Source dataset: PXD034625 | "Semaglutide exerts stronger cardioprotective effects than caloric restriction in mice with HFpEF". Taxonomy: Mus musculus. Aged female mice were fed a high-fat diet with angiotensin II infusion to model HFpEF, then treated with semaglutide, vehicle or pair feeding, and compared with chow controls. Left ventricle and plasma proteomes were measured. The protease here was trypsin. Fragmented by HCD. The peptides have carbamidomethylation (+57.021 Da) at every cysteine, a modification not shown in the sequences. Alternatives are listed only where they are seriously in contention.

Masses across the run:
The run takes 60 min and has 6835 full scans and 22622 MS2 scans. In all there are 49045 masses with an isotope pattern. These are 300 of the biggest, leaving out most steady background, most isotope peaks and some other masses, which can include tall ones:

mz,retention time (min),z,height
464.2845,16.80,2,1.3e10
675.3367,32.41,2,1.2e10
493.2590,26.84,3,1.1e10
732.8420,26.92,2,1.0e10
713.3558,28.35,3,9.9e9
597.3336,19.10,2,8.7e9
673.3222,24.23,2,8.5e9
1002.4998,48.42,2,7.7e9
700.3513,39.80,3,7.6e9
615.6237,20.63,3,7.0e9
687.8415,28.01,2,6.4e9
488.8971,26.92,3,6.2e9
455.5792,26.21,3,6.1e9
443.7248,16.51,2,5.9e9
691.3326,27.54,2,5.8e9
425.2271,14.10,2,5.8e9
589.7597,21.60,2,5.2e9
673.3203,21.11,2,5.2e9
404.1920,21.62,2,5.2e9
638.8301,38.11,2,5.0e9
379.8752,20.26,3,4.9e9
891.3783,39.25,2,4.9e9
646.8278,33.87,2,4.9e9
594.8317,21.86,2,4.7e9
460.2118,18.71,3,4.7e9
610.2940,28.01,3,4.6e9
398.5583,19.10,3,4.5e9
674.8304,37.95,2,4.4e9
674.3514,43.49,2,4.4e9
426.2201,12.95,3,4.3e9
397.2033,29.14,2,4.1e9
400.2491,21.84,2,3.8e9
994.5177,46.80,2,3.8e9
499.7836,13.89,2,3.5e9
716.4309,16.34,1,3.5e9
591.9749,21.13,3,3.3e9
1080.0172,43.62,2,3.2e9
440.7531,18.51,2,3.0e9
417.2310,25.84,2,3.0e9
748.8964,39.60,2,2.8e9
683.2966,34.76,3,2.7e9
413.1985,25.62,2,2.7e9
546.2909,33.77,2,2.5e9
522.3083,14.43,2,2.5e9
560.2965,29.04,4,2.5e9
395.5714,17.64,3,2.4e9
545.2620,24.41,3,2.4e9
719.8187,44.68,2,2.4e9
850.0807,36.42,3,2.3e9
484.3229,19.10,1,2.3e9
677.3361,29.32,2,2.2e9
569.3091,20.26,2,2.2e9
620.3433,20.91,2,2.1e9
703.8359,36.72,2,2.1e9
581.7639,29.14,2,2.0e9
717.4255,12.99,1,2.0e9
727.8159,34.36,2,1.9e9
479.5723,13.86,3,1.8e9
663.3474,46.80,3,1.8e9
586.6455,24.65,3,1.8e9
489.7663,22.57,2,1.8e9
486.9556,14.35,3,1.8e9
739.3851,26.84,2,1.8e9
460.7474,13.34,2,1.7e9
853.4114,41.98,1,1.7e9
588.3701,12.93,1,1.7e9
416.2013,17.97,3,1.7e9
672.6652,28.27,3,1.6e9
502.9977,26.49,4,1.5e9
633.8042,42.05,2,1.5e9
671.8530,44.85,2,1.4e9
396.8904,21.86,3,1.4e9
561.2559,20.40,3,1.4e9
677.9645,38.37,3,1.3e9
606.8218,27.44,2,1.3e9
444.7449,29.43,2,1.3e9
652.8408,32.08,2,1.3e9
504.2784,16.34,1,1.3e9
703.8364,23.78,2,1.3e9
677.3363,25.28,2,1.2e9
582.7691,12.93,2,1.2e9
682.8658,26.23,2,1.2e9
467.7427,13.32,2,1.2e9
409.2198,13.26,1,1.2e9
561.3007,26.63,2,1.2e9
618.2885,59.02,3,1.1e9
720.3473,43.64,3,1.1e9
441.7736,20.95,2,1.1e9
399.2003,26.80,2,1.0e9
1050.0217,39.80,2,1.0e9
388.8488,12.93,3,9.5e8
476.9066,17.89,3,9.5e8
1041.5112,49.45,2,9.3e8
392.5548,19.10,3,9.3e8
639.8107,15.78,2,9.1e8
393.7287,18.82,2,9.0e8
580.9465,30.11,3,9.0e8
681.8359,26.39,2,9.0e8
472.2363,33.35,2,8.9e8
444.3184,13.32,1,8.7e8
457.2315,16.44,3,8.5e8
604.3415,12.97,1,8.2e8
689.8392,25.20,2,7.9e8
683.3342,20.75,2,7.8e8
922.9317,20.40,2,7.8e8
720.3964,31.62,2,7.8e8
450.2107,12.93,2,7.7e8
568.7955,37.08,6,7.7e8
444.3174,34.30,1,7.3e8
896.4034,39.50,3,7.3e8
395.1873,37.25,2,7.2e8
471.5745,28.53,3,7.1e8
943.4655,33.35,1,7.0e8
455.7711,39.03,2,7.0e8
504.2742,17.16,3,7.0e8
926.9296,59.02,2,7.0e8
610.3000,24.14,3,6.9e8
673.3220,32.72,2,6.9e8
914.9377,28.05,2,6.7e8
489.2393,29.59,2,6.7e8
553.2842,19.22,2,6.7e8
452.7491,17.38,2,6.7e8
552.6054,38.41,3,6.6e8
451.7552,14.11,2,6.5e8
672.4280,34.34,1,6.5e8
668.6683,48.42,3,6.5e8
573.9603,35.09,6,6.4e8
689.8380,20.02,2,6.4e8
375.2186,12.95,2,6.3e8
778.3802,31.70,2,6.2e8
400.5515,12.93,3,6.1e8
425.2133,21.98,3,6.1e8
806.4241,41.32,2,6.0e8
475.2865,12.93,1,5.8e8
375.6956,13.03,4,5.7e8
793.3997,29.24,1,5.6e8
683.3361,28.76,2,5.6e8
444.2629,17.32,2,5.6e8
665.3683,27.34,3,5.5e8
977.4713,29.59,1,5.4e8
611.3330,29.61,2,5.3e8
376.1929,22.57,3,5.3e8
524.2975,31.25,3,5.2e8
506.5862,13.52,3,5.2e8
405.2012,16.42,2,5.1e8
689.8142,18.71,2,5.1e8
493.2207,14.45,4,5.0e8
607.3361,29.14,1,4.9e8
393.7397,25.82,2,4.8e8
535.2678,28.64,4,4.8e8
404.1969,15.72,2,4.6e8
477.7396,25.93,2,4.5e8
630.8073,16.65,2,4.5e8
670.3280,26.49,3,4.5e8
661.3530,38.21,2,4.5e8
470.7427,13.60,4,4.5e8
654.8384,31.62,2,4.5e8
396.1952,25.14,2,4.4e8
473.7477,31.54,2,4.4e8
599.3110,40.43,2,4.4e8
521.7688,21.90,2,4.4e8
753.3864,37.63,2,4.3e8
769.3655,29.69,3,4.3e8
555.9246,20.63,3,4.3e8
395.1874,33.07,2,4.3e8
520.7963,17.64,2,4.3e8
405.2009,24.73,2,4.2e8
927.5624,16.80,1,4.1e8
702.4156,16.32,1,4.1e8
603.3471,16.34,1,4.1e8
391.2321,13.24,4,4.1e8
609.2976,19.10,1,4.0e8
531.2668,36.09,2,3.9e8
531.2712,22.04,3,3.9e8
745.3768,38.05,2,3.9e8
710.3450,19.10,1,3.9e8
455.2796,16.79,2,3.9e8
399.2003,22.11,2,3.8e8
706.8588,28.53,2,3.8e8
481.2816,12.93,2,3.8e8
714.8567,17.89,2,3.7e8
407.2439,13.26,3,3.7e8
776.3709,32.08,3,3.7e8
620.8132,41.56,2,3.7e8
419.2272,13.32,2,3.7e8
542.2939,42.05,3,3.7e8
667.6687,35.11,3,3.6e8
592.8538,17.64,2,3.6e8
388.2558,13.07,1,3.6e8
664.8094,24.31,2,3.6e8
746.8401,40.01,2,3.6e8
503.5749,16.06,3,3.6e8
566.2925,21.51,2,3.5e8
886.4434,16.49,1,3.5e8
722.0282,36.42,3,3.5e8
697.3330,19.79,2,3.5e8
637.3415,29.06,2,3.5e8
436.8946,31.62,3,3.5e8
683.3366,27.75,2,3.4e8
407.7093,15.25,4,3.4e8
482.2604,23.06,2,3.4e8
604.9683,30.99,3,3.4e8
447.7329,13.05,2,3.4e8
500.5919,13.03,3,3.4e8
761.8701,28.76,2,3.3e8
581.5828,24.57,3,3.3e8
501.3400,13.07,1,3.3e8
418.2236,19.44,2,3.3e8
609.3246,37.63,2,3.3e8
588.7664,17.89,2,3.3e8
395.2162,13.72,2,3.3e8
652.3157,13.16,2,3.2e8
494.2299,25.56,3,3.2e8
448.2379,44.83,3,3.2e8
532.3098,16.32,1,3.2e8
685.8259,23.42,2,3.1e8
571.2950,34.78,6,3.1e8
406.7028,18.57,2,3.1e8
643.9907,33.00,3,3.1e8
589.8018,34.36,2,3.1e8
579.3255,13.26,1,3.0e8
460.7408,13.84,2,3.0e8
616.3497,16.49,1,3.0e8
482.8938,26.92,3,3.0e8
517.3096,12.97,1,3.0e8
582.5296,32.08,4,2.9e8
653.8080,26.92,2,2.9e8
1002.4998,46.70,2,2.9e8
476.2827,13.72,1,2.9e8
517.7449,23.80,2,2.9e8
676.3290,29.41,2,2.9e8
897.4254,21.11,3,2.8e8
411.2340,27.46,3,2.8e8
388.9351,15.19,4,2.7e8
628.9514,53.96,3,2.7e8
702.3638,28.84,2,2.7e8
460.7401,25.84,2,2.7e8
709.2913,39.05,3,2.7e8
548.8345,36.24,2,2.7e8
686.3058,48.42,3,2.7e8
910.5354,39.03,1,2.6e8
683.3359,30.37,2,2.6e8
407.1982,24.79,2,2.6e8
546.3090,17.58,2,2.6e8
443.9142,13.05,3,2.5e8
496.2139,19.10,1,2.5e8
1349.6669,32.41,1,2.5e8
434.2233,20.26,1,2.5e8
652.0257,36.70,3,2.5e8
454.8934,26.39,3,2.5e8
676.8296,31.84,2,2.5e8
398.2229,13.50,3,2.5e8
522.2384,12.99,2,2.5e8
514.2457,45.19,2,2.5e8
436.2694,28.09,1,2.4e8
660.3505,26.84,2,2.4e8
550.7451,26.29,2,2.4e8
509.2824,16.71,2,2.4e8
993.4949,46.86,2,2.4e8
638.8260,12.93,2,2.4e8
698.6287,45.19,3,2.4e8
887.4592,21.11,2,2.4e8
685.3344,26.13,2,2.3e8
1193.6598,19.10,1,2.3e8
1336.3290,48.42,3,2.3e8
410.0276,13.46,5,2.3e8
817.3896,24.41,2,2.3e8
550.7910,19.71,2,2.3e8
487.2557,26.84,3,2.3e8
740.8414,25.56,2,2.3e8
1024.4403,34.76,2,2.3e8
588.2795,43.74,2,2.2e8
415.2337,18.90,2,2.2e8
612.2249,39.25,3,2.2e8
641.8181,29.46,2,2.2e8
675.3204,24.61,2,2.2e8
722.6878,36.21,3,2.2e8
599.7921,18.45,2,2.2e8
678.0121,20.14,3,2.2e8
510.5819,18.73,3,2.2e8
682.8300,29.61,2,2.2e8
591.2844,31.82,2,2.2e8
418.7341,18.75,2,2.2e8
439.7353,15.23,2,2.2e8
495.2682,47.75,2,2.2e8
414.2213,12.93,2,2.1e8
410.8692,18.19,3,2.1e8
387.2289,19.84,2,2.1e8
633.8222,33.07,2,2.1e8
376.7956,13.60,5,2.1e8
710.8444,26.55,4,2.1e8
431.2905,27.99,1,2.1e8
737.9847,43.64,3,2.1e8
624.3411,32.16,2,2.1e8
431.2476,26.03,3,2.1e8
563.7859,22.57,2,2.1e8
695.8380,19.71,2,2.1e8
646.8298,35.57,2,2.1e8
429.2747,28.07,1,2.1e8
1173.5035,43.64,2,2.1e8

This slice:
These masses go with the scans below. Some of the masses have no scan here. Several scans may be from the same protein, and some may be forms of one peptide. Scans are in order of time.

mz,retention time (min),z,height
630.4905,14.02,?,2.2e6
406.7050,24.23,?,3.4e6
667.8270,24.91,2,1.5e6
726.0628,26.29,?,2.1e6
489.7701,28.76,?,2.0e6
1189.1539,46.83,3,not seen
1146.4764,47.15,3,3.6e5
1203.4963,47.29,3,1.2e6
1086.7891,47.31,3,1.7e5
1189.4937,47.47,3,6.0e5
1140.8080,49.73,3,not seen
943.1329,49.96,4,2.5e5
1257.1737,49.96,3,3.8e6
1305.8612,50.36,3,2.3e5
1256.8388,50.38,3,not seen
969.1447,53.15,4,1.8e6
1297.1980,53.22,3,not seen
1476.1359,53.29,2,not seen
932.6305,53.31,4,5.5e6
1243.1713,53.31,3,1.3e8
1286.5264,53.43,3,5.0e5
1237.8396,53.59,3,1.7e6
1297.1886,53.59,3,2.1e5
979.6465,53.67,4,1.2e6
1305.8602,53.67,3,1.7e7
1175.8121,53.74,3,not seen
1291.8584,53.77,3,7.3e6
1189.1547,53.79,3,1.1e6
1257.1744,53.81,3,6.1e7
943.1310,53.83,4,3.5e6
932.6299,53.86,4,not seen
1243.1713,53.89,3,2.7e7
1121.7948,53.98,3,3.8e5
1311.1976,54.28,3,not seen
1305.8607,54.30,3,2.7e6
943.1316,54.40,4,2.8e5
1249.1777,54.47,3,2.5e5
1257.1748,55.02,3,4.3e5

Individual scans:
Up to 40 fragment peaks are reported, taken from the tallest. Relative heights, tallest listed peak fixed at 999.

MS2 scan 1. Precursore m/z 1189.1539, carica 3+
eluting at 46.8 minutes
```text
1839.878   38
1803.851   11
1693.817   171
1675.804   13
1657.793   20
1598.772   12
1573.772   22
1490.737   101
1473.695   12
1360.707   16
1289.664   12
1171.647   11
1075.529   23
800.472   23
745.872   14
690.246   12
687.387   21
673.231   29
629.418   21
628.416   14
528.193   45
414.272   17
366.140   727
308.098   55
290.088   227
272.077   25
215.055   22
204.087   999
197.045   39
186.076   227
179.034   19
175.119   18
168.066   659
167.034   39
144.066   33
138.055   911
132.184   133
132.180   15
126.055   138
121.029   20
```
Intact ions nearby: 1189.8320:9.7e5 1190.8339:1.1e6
Proposed sequence: NSTLCDLCIGPLK, glycosylated (about 2075 Da of glycan, composition uncertain) [90%]
Annotated peaks: 138.055: HexNAc fragment oxonium, 144.066: HexNAc fragment oxonium, 168.066: HexNAc-2H2O oxonium, 186.076: HexNAc-H2O oxonium, 204.087: HexNAc oxonium, 290.088: NeuGc-H2O oxonium, 308.098: NeuGc oxonium, 366.140: HexHexNAc oxonium, 414.272: y(4)+, 528.193: Hex2HexNAc oxonium, 687.387: y(6)+, 745.872: Y0++, 800.472: y(7)+, 1075.529: y(9)+, 1289.664: y(11)+, 1490.737: Y0+, 1693.817: Y1+

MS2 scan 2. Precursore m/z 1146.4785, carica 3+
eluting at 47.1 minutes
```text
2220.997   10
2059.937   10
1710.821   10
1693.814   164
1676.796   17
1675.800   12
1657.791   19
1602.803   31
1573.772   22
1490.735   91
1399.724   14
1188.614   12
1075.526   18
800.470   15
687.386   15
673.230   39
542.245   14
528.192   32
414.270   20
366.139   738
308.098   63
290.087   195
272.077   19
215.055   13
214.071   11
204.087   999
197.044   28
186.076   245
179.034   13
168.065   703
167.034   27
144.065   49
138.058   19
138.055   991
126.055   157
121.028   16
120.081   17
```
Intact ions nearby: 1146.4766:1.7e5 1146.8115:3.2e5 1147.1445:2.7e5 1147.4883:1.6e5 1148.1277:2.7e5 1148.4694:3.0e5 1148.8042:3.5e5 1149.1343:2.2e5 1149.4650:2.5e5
Proposed sequence: NSTLCDLCIGPLK plus an N-glycan near 1947 Da; its composition is open [90%]
Annotated peaks: 138.055: HexNAc fragment oxonium, 144.065: HexNAc fragment oxonium, 168.065: HexNAc-2H2O oxonium, 186.076: HexNAc-H2O oxonium, 204.087: HexNAc oxonium, 366.139: HexHexNAc oxonium, 414.270: y(4)+, 528.192: Hex2HexNAc oxonium, 687.386: y(6)+, 800.470: y(7)+, 1075.526: y(9)+, 1188.614: y(10)+, 1490.735: Y0+, 1693.814: Y1+, 2220.997: Y4+

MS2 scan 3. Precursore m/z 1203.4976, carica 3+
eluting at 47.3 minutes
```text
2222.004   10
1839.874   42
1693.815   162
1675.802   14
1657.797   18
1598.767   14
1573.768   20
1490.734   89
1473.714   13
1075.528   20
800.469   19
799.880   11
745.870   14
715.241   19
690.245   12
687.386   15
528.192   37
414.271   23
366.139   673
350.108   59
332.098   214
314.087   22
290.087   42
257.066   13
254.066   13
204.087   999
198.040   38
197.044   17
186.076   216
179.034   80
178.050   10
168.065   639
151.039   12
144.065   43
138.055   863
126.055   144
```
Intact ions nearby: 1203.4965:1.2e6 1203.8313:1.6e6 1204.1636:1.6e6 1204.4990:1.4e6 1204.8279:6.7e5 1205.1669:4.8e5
Proposed sequence: NSTLCDLCIGPLK, glycosylated (about 2117 Da of glycan, composition uncertain), taking the precursor as the M+1 isotope peak [90%]
Annotated peaks: 138.055: HexNAc fragment oxonium, 144.065: HexNAc fragment oxonium, 168.065: HexNAc-2H2O oxonium, 186.076: HexNAc-H2O oxonium, 204.087: HexNAc oxonium, 366.139: HexHexNAc oxonium, 414.271: y(4)+, 528.192: Hex2HexNAc oxonium, 687.386: y(6)+, 745.870: Y0++, 800.469: y(7)+, 1075.528: y(9)+, 1490.734: Y0+, 1693.815: Y1+

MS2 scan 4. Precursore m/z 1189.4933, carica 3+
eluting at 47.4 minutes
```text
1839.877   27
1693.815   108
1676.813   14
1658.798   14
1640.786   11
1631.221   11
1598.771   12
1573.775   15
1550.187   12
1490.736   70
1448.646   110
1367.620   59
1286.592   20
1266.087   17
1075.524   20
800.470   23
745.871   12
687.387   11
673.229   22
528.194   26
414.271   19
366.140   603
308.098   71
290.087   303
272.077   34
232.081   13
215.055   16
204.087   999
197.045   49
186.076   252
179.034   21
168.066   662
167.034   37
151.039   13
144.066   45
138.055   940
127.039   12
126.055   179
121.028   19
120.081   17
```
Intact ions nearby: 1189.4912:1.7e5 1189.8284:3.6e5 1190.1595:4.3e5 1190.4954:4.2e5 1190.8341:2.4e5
Proposed sequence: N(HexNAc4Hex5Fuc1NeuGc1)STLCDLCIGPLK [90%]
Annotated peaks: 138.055: HexNAc fragment oxonium, 144.066: HexNAc fragment oxonium, 168.066: HexNAc-2H2O oxonium, 186.076: HexNAc-H2O oxonium, 204.087: HexNAc oxonium, 290.087: NeuGc-H2O oxonium, 308.098: NeuGc oxonium, 366.140: HexHexNAc oxonium, 414.271: y(4)+, 528.194: Hex2HexNAc oxonium, 687.387: y(6)+, 745.871: Y0++, 800.470: y(7)+, 1075.524: y(9)+, 1490.736: Y0+, 1693.815: Y1+, 1839.877: Y1+Fuc+

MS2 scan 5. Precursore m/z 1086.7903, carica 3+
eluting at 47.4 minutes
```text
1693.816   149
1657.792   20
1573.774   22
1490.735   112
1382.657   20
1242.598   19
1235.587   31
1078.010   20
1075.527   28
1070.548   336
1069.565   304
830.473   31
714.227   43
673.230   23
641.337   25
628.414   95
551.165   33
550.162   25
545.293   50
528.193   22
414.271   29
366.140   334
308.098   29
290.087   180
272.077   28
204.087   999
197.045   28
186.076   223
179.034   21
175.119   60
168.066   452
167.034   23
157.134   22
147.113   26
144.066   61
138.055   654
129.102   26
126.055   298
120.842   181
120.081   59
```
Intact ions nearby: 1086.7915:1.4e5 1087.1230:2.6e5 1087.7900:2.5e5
Proposed sequence: NSTLCDLCIGPLK with an N-glycan of about 1768 Da, composition not settled [90%]
Annotated peaks: 129.102: y(1)-H2O+, 138.055: HexNAc fragment oxonium, 144.066: HexNAc fragment oxonium, 147.113: y(1)+, 168.066: HexNAc-2H2O oxonium, 186.076: HexNAc-H2O oxonium, 204.087: HexNAc oxonium, 290.087: NeuGc-H2O oxonium, 308.098: NeuGc oxonium, 366.140: HexHexNAc oxonium, 414.271: y(4)+, 528.193: Hex2HexNAc oxonium, 1075.527: y(9)+, 1490.735: Y0+, 1693.816: Y1+

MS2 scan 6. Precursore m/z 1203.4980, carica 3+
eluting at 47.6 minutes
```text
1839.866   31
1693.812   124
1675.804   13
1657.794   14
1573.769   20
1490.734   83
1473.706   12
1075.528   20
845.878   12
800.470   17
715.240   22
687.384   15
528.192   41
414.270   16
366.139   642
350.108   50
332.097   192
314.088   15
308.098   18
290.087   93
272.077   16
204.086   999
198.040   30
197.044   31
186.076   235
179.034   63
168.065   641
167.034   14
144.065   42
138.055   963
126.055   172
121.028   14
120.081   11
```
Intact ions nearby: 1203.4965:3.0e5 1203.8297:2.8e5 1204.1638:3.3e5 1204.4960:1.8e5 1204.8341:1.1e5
Proposed sequence: N(HexNAc5Hex4Fuc1NeuGc1)STLCDLCIGPLK at M+1 [90%]
Annotated peaks: 138.055: HexNAc fragment oxonium, 144.065: HexNAc fragment oxonium, 168.065: HexNAc-2H2O oxonium, 186.076: HexNAc-H2O oxonium, 204.086: HexNAc oxonium, 290.087: NeuGc-H2O oxonium, 308.098: NeuGc oxonium, 366.139: HexHexNAc oxonium, 414.270: y(4)+, 528.192: Hex2HexNAc oxonium, 687.384: y(6)+, 800.470: y(7)+, 1075.528: y(9)+, 1490.734: Y0+, 1693.812: Y1+, 1839.866: Y1+Fuc+

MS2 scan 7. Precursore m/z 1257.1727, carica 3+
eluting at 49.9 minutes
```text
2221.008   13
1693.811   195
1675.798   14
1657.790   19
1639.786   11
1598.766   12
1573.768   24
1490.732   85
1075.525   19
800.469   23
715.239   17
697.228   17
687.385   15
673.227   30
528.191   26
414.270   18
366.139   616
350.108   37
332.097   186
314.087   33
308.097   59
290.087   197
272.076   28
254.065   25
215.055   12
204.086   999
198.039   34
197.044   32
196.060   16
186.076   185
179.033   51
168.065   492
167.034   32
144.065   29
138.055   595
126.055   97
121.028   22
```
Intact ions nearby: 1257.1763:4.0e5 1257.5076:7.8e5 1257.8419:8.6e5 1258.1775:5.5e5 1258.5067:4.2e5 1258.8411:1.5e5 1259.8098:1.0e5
Proposed sequence: N(HexNAc5Hex4NeuGc2)STLCDLCIGPLK at M+1 [90%]
Annotated peaks: 138.055: HexNAc fragment oxonium, 144.065: HexNAc fragment oxonium, 168.065: HexNAc-2H2O oxonium, 186.076: HexNAc-H2O oxonium, 204.086: HexNAc oxonium, 290.087: NeuGc-H2O oxonium, 308.097: NeuGc oxonium, 366.139: HexHexNAc oxonium, 414.270: y(4)+, 528.191: Hex2HexNAc oxonium, 687.385: y(6)+, 800.469: y(7)+, 1075.525: y(9)+, 1490.732: Y0+, 1693.811: Y1+, 2221.008: Y4+

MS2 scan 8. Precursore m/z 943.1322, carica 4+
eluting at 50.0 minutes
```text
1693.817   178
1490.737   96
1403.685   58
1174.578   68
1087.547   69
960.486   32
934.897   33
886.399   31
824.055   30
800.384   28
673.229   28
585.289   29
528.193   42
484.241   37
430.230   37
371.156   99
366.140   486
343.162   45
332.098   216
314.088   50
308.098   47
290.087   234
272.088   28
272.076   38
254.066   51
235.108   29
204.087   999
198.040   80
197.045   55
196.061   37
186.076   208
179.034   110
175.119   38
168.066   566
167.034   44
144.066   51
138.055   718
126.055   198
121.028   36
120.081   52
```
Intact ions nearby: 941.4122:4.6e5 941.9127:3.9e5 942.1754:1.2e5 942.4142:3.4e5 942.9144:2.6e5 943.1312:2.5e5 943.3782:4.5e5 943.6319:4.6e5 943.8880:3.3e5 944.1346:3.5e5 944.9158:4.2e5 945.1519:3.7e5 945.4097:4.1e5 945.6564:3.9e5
Proposed sequence: none found

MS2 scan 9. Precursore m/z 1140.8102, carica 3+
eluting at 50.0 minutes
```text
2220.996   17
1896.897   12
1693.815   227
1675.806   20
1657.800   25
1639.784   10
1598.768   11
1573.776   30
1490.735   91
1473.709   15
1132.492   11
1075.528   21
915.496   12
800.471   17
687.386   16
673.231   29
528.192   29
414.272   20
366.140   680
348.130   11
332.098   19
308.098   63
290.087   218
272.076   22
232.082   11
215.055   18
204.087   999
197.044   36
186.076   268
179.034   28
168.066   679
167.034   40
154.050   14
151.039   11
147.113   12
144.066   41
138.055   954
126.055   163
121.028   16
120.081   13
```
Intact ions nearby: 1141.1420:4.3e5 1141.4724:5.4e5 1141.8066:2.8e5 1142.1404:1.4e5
Proposed sequence: N(HexNAc4Hex5NeuGc1)STLCDLCIGPLK [90%]
Annotated peaks: 138.055: HexNAc fragment oxonium, 144.066: HexNAc fragment oxonium, 147.113: y(1)+, 168.066: HexNAc-2H2O oxonium, 186.076: HexNAc-H2O oxonium, 204.087: HexNAc oxonium, 290.087: NeuGc-H2O oxonium, 308.098: NeuGc oxonium, 366.140: HexHexNAc oxonium, 414.272: y(4)+, 528.192: Hex2HexNAc oxonium, 687.386: y(6)+, 800.471: y(7)+, 915.496: y(8)+, 1075.528: y(9)+, 1490.735: Y0+, 1693.815: Y1+, 1896.897: Y2+, 2220.996: Y4+

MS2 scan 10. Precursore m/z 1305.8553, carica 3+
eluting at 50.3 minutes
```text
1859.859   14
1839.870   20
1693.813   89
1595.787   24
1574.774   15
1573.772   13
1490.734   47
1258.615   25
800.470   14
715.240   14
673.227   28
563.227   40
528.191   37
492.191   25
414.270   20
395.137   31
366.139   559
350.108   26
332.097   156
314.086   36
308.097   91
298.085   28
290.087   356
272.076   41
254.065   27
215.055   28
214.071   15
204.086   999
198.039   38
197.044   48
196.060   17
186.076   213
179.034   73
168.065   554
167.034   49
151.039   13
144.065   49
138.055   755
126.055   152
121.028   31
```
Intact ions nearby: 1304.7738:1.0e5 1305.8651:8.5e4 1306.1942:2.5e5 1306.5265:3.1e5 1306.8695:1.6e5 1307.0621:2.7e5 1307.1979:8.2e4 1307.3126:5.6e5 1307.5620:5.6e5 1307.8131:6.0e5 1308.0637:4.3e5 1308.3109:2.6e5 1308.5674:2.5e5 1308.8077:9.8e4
Proposed sequence: no reliable match

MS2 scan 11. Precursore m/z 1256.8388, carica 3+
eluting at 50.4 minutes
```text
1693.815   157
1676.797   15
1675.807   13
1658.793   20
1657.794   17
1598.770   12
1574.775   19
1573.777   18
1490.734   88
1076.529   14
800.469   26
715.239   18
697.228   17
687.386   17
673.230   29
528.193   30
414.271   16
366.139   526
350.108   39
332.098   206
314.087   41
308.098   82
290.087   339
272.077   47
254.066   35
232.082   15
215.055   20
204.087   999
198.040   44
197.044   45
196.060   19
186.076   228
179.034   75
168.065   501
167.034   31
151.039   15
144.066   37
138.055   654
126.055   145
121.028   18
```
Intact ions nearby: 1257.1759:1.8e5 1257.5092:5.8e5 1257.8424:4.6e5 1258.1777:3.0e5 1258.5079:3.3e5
Proposed sequence: N(HexNAc5Hex4NeuGc2)STLCDLCIGPLK [90%]
Annotated peaks: 138.055: HexNAc fragment oxonium, 144.066: HexNAc fragment oxonium, 168.065: HexNAc-2H2O oxonium, 186.076: HexNAc-H2O oxonium, 204.087: HexNAc oxonium, 290.087: NeuGc-H2O oxonium, 308.098: NeuGc oxonium, 366.139: HexHexNAc oxonium, 414.271: y(4)+, 528.193: Hex2HexNAc oxonium, 687.386: y(6)+, 800.469: y(7)+, 1490.734: Y0+, 1693.815: Y1+

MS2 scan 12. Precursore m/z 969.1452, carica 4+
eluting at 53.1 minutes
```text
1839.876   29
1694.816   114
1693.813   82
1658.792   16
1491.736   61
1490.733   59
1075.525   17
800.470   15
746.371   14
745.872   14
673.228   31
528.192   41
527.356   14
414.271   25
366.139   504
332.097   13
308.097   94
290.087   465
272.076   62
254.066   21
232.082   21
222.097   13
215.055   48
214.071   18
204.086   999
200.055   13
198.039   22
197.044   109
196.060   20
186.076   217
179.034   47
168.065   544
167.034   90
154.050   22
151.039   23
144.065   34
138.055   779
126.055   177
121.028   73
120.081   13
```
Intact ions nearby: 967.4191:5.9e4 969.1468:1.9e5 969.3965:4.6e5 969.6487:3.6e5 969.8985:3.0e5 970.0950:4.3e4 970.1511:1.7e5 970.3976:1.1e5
Proposed sequence: N(HexNAc4Hex5Fuc1NeuGc2)STLCDLCIGPLK [90%]
Annotated peaks: 138.055: HexNAc fragment oxonium, 144.065: HexNAc fragment oxonium, 168.065: HexNAc-2H2O oxonium, 186.076: HexNAc-H2O oxonium, 204.086: HexNAc oxonium, 290.087: NeuGc-H2O oxonium, 308.097: NeuGc oxonium, 366.139: HexHexNAc oxonium, 414.271: y(4)+, 527.356: y(5)+, 528.192: Hex2HexNAc oxonium, 745.872: Y0++, 746.371: Y0++ M+1, 800.470: y(7)+, 1075.525: y(9)+, 1490.733: Y0+, 1491.736: Y0+ M+1, 1693.813: Y1+, 1694.816: Y1+ M+1, 1839.876: Y1+Fuc+

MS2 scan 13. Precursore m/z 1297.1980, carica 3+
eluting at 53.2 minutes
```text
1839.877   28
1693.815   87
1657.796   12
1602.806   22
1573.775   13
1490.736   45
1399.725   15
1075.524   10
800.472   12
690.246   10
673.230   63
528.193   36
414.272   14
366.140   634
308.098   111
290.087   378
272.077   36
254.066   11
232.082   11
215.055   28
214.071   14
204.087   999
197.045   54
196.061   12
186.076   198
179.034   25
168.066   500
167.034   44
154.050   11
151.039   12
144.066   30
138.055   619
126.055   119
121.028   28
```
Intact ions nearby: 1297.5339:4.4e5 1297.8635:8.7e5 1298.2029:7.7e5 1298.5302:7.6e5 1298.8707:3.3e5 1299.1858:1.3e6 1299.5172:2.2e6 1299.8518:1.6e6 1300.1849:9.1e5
Proposed sequence: NSTLCDLCIGPLK, glycosylated (about 2399 Da of glycan, composition uncertain) [90%]
Annotated peaks: 138.055: HexNAc fragment oxonium, 144.066: HexNAc fragment oxonium, 168.066: HexNAc-2H2O oxonium, 186.076: HexNAc-H2O oxonium, 204.087: HexNAc oxonium, 290.087: NeuGc-H2O oxonium, 308.098: NeuGc oxonium, 366.140: HexHexNAc oxonium, 414.272: y(4)+, 528.193: Hex2HexNAc oxonium, 800.472: y(7)+, 1075.524: y(9)+, 1490.736: Y0+, 1693.815: Y1+

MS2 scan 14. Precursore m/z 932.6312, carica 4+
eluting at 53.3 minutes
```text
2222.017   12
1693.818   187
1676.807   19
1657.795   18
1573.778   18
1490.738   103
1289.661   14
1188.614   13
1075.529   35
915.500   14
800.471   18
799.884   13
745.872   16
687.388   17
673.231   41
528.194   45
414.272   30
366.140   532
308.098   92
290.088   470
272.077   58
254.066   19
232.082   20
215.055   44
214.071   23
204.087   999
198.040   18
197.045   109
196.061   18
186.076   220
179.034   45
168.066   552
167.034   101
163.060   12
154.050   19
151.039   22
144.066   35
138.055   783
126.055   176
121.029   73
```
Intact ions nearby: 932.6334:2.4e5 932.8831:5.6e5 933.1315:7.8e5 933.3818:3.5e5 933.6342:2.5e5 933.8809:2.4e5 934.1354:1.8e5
Proposed sequence: N(HexNAc4Hex5NeuGc2)STLCDLCIGPLK [90%]
Annotated peaks: 138.055: HexNAc fragment oxonium, 144.066: HexNAc fragment oxonium, 168.066: HexNAc-2H2O oxonium, 186.076: HexNAc-H2O oxonium, 204.087: HexNAc oxonium, 290.088: NeuGc-H2O oxonium, 308.098: NeuGc oxonium, 366.140: HexHexNAc oxonium, 414.272: y(4)+, 528.194: Hex2HexNAc oxonium, 687.388: y(6)+, 745.872: Y0++, 800.471: y(7)+, 915.500: y(8)+, 1075.529: y(9)+, 1188.614: y(10)+, 1289.661: y(11)+, 1490.738: Y0+, 1693.818: Y1+

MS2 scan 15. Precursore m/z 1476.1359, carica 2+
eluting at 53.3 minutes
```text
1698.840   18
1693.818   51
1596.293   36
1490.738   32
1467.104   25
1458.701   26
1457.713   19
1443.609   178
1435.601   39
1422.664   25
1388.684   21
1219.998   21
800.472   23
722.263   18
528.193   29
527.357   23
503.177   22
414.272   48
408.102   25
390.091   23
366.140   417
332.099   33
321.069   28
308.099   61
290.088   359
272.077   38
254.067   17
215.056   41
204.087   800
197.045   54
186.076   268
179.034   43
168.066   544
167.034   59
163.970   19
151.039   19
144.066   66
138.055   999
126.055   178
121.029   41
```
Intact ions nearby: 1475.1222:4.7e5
Proposed sequence: NSTLCDLCIGPLK plus an N-glycan near 1461 Da; its composition is open [90%]
Annotated peaks: 138.055: HexNAc fragment oxonium, 144.066: HexNAc fragment oxonium, 168.066: HexNAc-2H2O oxonium, 186.076: HexNAc-H2O oxonium, 204.087: HexNAc oxonium, 366.140: HexHexNAc oxonium, 414.272: y(4)+, 527.357: y(5)+, 528.193: Hex2HexNAc oxonium, 800.472: y(7)+, 1490.738: Y0+, 1693.818: Y1+

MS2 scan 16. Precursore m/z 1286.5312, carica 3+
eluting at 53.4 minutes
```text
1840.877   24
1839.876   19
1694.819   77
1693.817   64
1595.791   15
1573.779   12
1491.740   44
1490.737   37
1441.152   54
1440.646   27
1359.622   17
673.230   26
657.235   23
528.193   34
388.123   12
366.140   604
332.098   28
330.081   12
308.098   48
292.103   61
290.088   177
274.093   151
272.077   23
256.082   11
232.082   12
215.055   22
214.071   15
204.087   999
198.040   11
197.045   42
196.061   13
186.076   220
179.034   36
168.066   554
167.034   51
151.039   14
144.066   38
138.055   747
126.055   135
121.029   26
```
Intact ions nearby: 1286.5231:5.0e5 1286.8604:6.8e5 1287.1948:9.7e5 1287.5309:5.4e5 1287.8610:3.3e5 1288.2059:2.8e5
Proposed sequence: no confident match

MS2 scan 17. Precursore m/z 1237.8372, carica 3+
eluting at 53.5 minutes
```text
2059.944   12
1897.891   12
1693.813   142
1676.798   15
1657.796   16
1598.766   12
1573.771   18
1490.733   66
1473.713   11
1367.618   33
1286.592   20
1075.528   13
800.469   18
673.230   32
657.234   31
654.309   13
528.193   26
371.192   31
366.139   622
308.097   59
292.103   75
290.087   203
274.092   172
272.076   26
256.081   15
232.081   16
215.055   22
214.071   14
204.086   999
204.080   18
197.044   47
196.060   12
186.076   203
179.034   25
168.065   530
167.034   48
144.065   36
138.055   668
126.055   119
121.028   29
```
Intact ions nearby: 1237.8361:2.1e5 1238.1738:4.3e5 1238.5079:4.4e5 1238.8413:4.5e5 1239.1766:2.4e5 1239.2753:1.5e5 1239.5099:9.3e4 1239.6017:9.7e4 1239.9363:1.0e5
Proposed sequence: unassigned

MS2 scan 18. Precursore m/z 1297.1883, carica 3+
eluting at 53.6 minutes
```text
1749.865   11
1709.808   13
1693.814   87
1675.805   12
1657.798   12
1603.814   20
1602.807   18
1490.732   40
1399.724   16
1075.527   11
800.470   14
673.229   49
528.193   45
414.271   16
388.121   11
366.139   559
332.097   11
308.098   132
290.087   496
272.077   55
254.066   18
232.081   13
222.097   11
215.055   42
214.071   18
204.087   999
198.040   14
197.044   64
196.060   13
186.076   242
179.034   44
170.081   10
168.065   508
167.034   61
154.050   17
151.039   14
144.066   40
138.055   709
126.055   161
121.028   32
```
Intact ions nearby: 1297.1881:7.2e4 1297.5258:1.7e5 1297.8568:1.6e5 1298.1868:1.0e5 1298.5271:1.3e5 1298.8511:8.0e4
Proposed sequence: N(HexNAc4Hex6NeuGc2)STLCDLCIGPLK [90%]
Annotated peaks: 138.055: HexNAc fragment oxonium, 144.066: HexNAc fragment oxonium, 168.065: HexNAc-2H2O oxonium, 186.076: HexNAc-H2O oxonium, 204.087: HexNAc oxonium, 290.087: NeuGc-H2O oxonium, 308.098: NeuGc oxonium, 366.139: HexHexNAc oxonium, 414.271: y(4)+, 528.193: Hex2HexNAc oxonium, 800.470: y(7)+, 1075.527: y(9)+, 1490.732: Y0+, 1693.814: Y1+

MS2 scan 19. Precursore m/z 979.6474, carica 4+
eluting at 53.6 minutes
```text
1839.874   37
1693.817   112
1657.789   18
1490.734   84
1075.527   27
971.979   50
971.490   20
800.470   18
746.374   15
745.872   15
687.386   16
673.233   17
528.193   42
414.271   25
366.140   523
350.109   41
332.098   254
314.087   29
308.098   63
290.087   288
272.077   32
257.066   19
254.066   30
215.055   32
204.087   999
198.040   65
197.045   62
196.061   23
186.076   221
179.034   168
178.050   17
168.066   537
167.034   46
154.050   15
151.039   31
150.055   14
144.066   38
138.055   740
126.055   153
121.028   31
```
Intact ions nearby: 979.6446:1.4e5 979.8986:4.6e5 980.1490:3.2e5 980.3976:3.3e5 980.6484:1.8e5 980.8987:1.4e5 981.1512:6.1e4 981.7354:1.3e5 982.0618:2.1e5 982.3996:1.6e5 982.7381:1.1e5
Proposed sequence: N(HexNAc5Hex4Fuc1NeuGc2)STLCDLCIGPLK at M+1 [90%]
Annotated peaks: 138.055: HexNAc fragment oxonium, 144.066: HexNAc fragment oxonium, 168.066: HexNAc-2H2O oxonium, 186.076: HexNAc-H2O oxonium, 204.087: HexNAc oxonium, 290.087: NeuGc-H2O oxonium, 308.098: NeuGc oxonium, 366.140: HexHexNAc oxonium, 414.271: y(4)+, 528.193: Hex2HexNAc oxonium, 687.386: y(6)+, 745.872: Y0++, 746.374: Y0++ M+1, 800.470: y(7)+, 1075.527: y(9)+, 1490.734: Y0+, 1693.817: Y1+, 1839.874: Y1+Fuc+

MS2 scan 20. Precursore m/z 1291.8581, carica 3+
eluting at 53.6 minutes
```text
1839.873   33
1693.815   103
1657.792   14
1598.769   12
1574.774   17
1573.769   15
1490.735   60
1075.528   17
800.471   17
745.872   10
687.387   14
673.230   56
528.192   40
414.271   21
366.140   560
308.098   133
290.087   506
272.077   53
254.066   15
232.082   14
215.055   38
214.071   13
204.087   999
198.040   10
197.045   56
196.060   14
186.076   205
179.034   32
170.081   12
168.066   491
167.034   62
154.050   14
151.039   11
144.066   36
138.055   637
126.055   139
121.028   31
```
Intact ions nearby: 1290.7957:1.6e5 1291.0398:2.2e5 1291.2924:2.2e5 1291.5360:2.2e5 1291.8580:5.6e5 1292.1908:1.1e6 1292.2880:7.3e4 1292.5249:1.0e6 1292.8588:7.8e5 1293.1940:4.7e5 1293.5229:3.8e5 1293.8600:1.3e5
Proposed sequence: N(HexNAc4Hex5Fuc1NeuGc2)STLCDLCIGPLK [90%]
Annotated peaks: 138.055: HexNAc fragment oxonium, 144.066: HexNAc fragment oxonium, 168.066: HexNAc-2H2O oxonium, 186.076: HexNAc-H2O oxonium, 204.087: HexNAc oxonium, 290.087: NeuGc-H2O oxonium, 308.098: NeuGc oxonium, 366.140: HexHexNAc oxonium, 414.271: y(4)+, 528.192: Hex2HexNAc oxonium, 687.387: y(6)+, 745.872: Y0++, 800.471: y(7)+, 1075.528: y(9)+, 1490.735: Y0+, 1693.815: Y1+, 1839.873: Y1+Fuc+

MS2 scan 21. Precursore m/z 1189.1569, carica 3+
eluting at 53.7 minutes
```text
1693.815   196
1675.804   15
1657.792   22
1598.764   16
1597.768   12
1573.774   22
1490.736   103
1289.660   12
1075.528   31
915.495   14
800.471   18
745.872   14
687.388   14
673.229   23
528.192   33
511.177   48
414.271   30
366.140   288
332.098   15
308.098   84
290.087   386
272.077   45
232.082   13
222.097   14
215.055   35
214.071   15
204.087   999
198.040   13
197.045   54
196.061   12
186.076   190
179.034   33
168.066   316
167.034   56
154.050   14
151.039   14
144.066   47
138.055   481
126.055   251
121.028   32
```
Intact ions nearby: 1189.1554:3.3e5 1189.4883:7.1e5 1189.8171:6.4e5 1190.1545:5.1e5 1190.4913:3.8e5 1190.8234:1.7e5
Proposed sequence: NSTLCDLCIGPLK plus an N-glycan near 2075 Da; its composition is open [90%]
Annotated peaks: 138.055: HexNAc fragment oxonium, 144.066: HexNAc fragment oxonium, 168.066: HexNAc-2H2O oxonium, 186.076: HexNAc-H2O oxonium, 204.087: HexNAc oxonium, 290.087: NeuGc-H2O oxonium, 308.098: NeuGc oxonium, 366.140: HexHexNAc oxonium, 414.271: y(4)+, 528.192: Hex2HexNAc oxonium, 687.388: y(6)+, 745.872: Y0++, 800.471: y(7)+, 915.495: y(8)+, 1075.528: y(9)+, 1289.660: y(11)+, 1490.736: Y0+, 1693.815: Y1+

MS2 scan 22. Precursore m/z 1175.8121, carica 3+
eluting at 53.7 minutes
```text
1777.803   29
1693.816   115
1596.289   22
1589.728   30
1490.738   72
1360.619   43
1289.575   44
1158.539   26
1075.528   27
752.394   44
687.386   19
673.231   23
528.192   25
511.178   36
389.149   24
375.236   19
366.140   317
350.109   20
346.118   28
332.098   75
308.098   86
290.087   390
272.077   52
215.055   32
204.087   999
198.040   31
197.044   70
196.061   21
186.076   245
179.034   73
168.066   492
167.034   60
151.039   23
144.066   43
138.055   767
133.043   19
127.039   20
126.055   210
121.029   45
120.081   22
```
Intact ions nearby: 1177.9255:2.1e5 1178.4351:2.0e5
Proposed sequence: unassigned

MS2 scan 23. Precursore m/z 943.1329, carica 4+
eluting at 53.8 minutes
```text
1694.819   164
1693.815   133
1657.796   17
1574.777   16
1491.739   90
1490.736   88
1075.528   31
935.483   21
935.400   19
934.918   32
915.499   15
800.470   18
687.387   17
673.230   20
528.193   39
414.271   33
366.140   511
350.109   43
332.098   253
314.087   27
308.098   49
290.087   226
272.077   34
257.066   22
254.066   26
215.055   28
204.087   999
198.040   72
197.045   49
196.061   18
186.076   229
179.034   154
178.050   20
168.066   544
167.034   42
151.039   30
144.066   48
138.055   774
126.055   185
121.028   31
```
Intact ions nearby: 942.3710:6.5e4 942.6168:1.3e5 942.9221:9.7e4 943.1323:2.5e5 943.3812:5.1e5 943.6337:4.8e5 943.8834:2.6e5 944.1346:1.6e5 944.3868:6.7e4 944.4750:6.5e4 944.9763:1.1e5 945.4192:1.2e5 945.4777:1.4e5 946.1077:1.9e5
Proposed sequence: N(HexNAc5Hex4NeuGc2)STLCDLCIGPLK at M+1 [90%]
Annotated peaks: 138.055: HexNAc fragment oxonium, 144.066: HexNAc fragment oxonium, 168.066: HexNAc-2H2O oxonium, 186.076: HexNAc-H2O oxonium, 204.087: HexNAc oxonium, 290.087: NeuGc-H2O oxonium, 308.098: NeuGc oxonium, 366.140: HexHexNAc oxonium, 414.271: y(4)+, 528.193: Hex2HexNAc oxonium, 687.387: y(6)+, 800.470: y(7)+, 915.499: y(8)+, 1075.528: y(9)+, 1490.736: Y0+, 1491.739: Y0+ M+1, 1693.815: Y1+, 1694.819: Y1+ M+1

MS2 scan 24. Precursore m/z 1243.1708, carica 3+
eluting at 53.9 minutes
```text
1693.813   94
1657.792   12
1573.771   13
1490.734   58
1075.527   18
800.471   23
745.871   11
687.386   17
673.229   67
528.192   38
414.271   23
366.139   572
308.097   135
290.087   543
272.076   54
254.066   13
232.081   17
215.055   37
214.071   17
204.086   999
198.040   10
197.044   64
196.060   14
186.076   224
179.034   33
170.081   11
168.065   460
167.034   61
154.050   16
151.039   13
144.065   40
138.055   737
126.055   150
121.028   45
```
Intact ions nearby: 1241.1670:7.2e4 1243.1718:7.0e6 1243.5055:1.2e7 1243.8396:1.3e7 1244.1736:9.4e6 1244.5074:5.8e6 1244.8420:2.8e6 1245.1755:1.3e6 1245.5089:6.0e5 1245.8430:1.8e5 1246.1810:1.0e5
Proposed sequence: N(HexNAc4Hex5NeuGc2)STLCDLCIGPLK [90%]
Annotated peaks: 138.055: HexNAc fragment oxonium, 144.065: HexNAc fragment oxonium, 168.065: HexNAc-2H2O oxonium, 186.076: HexNAc-H2O oxonium, 204.086: HexNAc oxonium, 290.087: NeuGc-H2O oxonium, 308.097: NeuGc oxonium, 366.139: HexHexNAc oxonium, 414.271: y(4)+, 528.192: Hex2HexNAc oxonium, 687.386: y(6)+, 745.871: Y0++, 800.471: y(7)+, 1075.527: y(9)+, 1490.734: Y0+, 1693.813: Y1+

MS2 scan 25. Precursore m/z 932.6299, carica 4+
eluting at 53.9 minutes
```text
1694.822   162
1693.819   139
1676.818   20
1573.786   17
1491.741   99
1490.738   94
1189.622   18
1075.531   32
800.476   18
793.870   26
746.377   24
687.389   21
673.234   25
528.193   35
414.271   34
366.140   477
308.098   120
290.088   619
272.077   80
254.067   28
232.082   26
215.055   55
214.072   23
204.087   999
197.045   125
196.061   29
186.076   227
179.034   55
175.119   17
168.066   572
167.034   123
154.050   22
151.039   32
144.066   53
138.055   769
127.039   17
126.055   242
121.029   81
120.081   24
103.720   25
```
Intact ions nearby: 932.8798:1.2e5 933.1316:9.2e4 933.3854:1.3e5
Proposed sequence: N(HexNAc4Hex5NeuGc2)STLCDLCIGPLK [90%]
Annotated peaks: 138.055: HexNAc fragment oxonium, 144.066: HexNAc fragment oxonium, 168.066: HexNAc-2H2O oxonium, 186.076: HexNAc-H2O oxonium, 204.087: HexNAc oxonium, 290.088: NeuGc-H2O oxonium, 308.098: NeuGc oxonium, 366.140: HexHexNAc oxonium, 414.271: y(4)+, 528.193: Hex2HexNAc oxonium, 687.389: y(6)+, 800.476: y(7)+, 1075.531: y(9)+, 1490.738: Y0+, 1491.741: Y0+ M+1, 1693.819: Y1+, 1694.822: Y1+ M+1

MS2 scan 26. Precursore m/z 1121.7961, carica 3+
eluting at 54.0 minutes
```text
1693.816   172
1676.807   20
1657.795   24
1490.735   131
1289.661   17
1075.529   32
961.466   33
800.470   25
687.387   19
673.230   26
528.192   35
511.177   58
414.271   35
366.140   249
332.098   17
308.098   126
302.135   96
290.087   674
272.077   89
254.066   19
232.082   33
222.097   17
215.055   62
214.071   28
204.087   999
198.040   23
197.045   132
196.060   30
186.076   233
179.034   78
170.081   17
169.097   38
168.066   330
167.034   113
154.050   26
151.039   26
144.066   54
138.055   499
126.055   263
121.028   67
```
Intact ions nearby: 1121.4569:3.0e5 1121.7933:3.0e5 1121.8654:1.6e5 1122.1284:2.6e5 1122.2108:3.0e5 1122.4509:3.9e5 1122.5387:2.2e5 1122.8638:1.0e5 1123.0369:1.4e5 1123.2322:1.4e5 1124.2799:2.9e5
Proposed sequence: N(HexNAc3Hex4NeuGc2)STLCDLCIGPLK at M+1 [90%]
Annotated peaks: 138.055: HexNAc fragment oxonium, 144.066: HexNAc fragment oxonium, 168.066: HexNAc-2H2O oxonium, 186.076: HexNAc-H2O oxonium, 204.087: HexNAc oxonium, 290.087: NeuGc-H2O oxonium, 308.098: NeuGc oxonium, 366.140: HexHexNAc oxonium, 414.271: y(4)+, 528.192: Hex2HexNAc oxonium, 687.387: y(6)+, 800.470: y(7)+, 1075.529: y(9)+, 1289.661: y(11)+, 1490.735: Y0+, 1693.816: Y1+

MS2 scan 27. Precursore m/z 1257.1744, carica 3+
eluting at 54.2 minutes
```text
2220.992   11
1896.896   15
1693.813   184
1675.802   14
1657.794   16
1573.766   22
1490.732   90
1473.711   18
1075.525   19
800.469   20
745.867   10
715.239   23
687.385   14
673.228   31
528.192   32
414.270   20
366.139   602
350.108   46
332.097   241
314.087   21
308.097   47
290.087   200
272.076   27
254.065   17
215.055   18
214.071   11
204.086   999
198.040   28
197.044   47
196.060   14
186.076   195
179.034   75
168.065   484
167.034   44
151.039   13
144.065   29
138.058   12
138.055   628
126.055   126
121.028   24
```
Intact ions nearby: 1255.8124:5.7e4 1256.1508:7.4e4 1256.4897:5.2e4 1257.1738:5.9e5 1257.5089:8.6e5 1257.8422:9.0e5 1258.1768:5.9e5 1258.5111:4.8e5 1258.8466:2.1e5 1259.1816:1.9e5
Proposed sequence: N(HexNAc5Hex4NeuGc2)STLCDLCIGPLK at M+1 [90%]
Annotated peaks: 138.055: HexNAc fragment oxonium, 144.065: HexNAc fragment oxonium, 168.065: HexNAc-2H2O oxonium, 186.076: HexNAc-H2O oxonium, 204.086: HexNAc oxonium, 290.087: NeuGc-H2O oxonium, 308.097: NeuGc oxonium, 366.139: HexHexNAc oxonium, 414.270: y(4)+, 528.192: Hex2HexNAc oxonium, 687.385: y(6)+, 745.867: Y0++, 800.469: y(7)+, 1075.525: y(9)+, 1490.732: Y0+, 1693.813: Y1+, 1896.896: Y2+, 2220.992: Y4+

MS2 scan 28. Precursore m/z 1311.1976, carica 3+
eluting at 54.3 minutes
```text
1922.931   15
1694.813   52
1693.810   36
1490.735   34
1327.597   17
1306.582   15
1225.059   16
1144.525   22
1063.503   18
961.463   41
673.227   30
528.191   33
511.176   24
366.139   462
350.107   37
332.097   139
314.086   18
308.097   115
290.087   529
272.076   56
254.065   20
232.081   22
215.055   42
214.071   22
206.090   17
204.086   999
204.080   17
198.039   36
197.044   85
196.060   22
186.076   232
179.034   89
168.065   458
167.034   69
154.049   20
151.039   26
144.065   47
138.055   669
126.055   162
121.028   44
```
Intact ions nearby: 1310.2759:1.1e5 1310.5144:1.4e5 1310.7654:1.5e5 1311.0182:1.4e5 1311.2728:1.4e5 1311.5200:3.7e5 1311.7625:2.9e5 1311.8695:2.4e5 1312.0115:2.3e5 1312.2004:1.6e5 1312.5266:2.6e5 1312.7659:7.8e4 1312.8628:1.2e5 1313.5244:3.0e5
Proposed sequence: no reliable match

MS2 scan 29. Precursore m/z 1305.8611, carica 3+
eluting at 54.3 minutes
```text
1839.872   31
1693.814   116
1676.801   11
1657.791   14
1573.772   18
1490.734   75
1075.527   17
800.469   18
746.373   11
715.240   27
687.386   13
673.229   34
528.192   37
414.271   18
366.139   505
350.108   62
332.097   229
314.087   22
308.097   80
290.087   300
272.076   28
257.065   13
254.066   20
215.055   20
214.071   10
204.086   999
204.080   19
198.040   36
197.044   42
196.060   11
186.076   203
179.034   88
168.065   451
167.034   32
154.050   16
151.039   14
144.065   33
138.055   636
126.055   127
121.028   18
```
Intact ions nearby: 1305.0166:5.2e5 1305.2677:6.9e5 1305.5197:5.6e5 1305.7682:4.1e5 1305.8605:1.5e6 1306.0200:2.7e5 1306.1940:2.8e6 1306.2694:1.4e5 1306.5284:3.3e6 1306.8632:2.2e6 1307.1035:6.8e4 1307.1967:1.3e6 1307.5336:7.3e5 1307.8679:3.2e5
Proposed sequence: N(HexNAc5Hex4Fuc1NeuGc2)STLCDLCIGPLK at M+1 [90%]
Annotated peaks: 138.055: HexNAc fragment oxonium, 144.065: HexNAc fragment oxonium, 168.065: HexNAc-2H2O oxonium, 186.076: HexNAc-H2O oxonium, 204.086: HexNAc oxonium, 290.087: NeuGc-H2O oxonium, 308.097: NeuGc oxonium, 366.139: HexHexNAc oxonium, 414.271: y(4)+, 528.192: Hex2HexNAc oxonium, 687.386: y(6)+, 800.469: y(7)+, 1075.527: y(9)+, 1490.734: Y0+, 1693.814: Y1+, 1839.872: Y1+Fuc+

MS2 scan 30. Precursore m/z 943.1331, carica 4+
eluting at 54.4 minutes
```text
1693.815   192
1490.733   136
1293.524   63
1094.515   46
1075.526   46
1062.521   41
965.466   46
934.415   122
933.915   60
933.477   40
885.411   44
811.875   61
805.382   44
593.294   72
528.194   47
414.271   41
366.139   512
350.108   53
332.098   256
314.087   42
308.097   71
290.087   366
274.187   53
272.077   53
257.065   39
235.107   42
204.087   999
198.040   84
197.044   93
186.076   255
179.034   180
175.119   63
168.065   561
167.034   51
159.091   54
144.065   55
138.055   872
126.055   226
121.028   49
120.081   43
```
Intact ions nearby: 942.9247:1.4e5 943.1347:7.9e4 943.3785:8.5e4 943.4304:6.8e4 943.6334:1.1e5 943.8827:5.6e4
Proposed sequence: unknown

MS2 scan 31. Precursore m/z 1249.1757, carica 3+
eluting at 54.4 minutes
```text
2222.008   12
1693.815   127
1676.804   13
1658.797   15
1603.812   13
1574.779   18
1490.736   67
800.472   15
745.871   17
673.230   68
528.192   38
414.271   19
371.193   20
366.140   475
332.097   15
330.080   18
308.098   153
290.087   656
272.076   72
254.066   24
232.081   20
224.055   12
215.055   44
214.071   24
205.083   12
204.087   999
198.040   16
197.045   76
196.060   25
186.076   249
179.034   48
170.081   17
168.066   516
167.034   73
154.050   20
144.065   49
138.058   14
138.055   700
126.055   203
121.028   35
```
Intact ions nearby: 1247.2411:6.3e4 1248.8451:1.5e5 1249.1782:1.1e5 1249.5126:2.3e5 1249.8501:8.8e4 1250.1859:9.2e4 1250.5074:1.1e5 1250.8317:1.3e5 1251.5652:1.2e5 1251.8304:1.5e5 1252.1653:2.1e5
Proposed sequence: no reliable match

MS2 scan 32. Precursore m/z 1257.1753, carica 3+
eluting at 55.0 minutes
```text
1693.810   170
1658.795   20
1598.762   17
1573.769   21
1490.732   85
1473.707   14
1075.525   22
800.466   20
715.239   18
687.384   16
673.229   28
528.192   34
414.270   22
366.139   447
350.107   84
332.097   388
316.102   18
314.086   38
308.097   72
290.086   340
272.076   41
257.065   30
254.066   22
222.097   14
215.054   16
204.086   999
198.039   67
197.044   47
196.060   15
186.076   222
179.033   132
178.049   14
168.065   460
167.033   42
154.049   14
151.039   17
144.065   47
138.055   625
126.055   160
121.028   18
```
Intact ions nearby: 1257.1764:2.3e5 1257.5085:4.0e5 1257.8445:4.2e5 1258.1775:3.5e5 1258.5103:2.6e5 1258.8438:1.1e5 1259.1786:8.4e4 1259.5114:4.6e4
Proposed sequence: N(HexNAc5Hex4NeuGc2)STLCDLCIGPLK at M+1 [90%]
Annotated peaks: 138.055: HexNAc fragment oxonium, 144.065: HexNAc fragment oxonium, 168.065: HexNAc-2H2O oxonium, 186.076: HexNAc-H2O oxonium, 204.086: HexNAc oxonium, 290.086: NeuGc-H2O oxonium, 308.097: NeuGc oxonium, 366.139: HexHexNAc oxonium, 414.270: y(4)+, 528.192: Hex2HexNAc oxonium, 687.384: y(6)+, 800.466: y(7)+, 1075.525: y(9)+, 1490.732: Y0+, 1693.810: Y1+

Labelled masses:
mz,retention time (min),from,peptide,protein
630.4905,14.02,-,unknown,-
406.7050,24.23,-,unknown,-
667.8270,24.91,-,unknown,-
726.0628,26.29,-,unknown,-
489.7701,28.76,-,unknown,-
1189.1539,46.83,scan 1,"NSTLCDLCIGPLK, glycosylated (about 2075 Da of glycan, composition uncertain)",Tf
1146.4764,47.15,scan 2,NSTLCDLCIGPLK carrying about 1947 Da of N-glycan of unsettled composition,Tf
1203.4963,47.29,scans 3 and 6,"NSTLCDLCIGPLK carrying about 2117 Da of N-glycan of unsettled composition, taking the precursor as the M+1 isotope peak",Tf
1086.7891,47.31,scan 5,NSTLCDLCIGPLK plus an N-glycan near 1768 Da; its composition is open,Tf
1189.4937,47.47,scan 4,N(HexNAc4Hex5Fuc1NeuGc1)STLCDLCIGPLK,Tf
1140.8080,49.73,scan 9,N(HexNAc4Hex5NeuGc1)STLCDLCIGPLK,Tf
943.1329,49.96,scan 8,unknown,-
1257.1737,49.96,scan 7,N(HexNAc5Hex4NeuGc2)STLCDLCIGPLK at M+1,Tf
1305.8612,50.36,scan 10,unknown,-
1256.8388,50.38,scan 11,N(HexNAc5Hex4NeuGc2)STLCDLCIGPLK,Tf
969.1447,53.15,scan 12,N(HexNAc4Hex5Fuc1NeuGc2)STLCDLCIGPLK,Tf
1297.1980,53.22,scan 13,"NSTLCDLCIGPLK with an N-glycan of about 2399 Da, composition not settled",Tf
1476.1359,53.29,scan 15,"NSTLCDLCIGPLK with an N-glycan of about 1461 Da, composition not settled",Tf
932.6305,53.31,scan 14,N(HexNAc4Hex5NeuGc2)STLCDLCIGPLK,Tf
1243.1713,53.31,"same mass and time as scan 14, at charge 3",N(HexNAc4Hex5NeuGc2)STLCDLCIGPLK,Tf
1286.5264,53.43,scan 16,unknown,-
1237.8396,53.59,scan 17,unknown,-
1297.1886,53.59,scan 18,N(HexNAc4Hex6NeuGc2)STLCDLCIGPLK,Tf
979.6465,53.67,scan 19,N(HexNAc5Hex4Fuc1NeuGc2)STLCDLCIGPLK at M+1,Tf
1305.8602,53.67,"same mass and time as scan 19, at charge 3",N(HexNAc5Hex4Fuc1NeuGc2)STLCDLCIGPLK at M+1,Tf
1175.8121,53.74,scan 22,unknown,-
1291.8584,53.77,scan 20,N(HexNAc4Hex5Fuc1NeuGc2)STLCDLCIGPLK,Tf
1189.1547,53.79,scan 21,NSTLCDLCIGPLK carrying about 2075 Da of N-glycan of unsettled composition,Tf
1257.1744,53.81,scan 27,N(HexNAc5Hex4NeuGc2)STLCDLCIGPLK at M+1,Tf
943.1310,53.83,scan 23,N(HexNAc5Hex4NeuGc2)STLCDLCIGPLK at M+1,Tf
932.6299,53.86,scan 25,N(HexNAc4Hex5NeuGc2)STLCDLCIGPLK,Tf
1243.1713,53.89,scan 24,N(HexNAc4Hex5NeuGc2)STLCDLCIGPLK,Tf
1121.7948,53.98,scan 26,N(HexNAc3Hex4NeuGc2)STLCDLCIGPLK at M+1,Tf
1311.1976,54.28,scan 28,unknown,-
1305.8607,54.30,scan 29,N(HexNAc5Hex4Fuc1NeuGc2)STLCDLCIGPLK at M+1,Tf
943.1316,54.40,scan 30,unknown,-
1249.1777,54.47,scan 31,unknown,-
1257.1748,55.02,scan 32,N(HexNAc5Hex4NeuGc2)STLCDLCIGPLK at M+1,Tf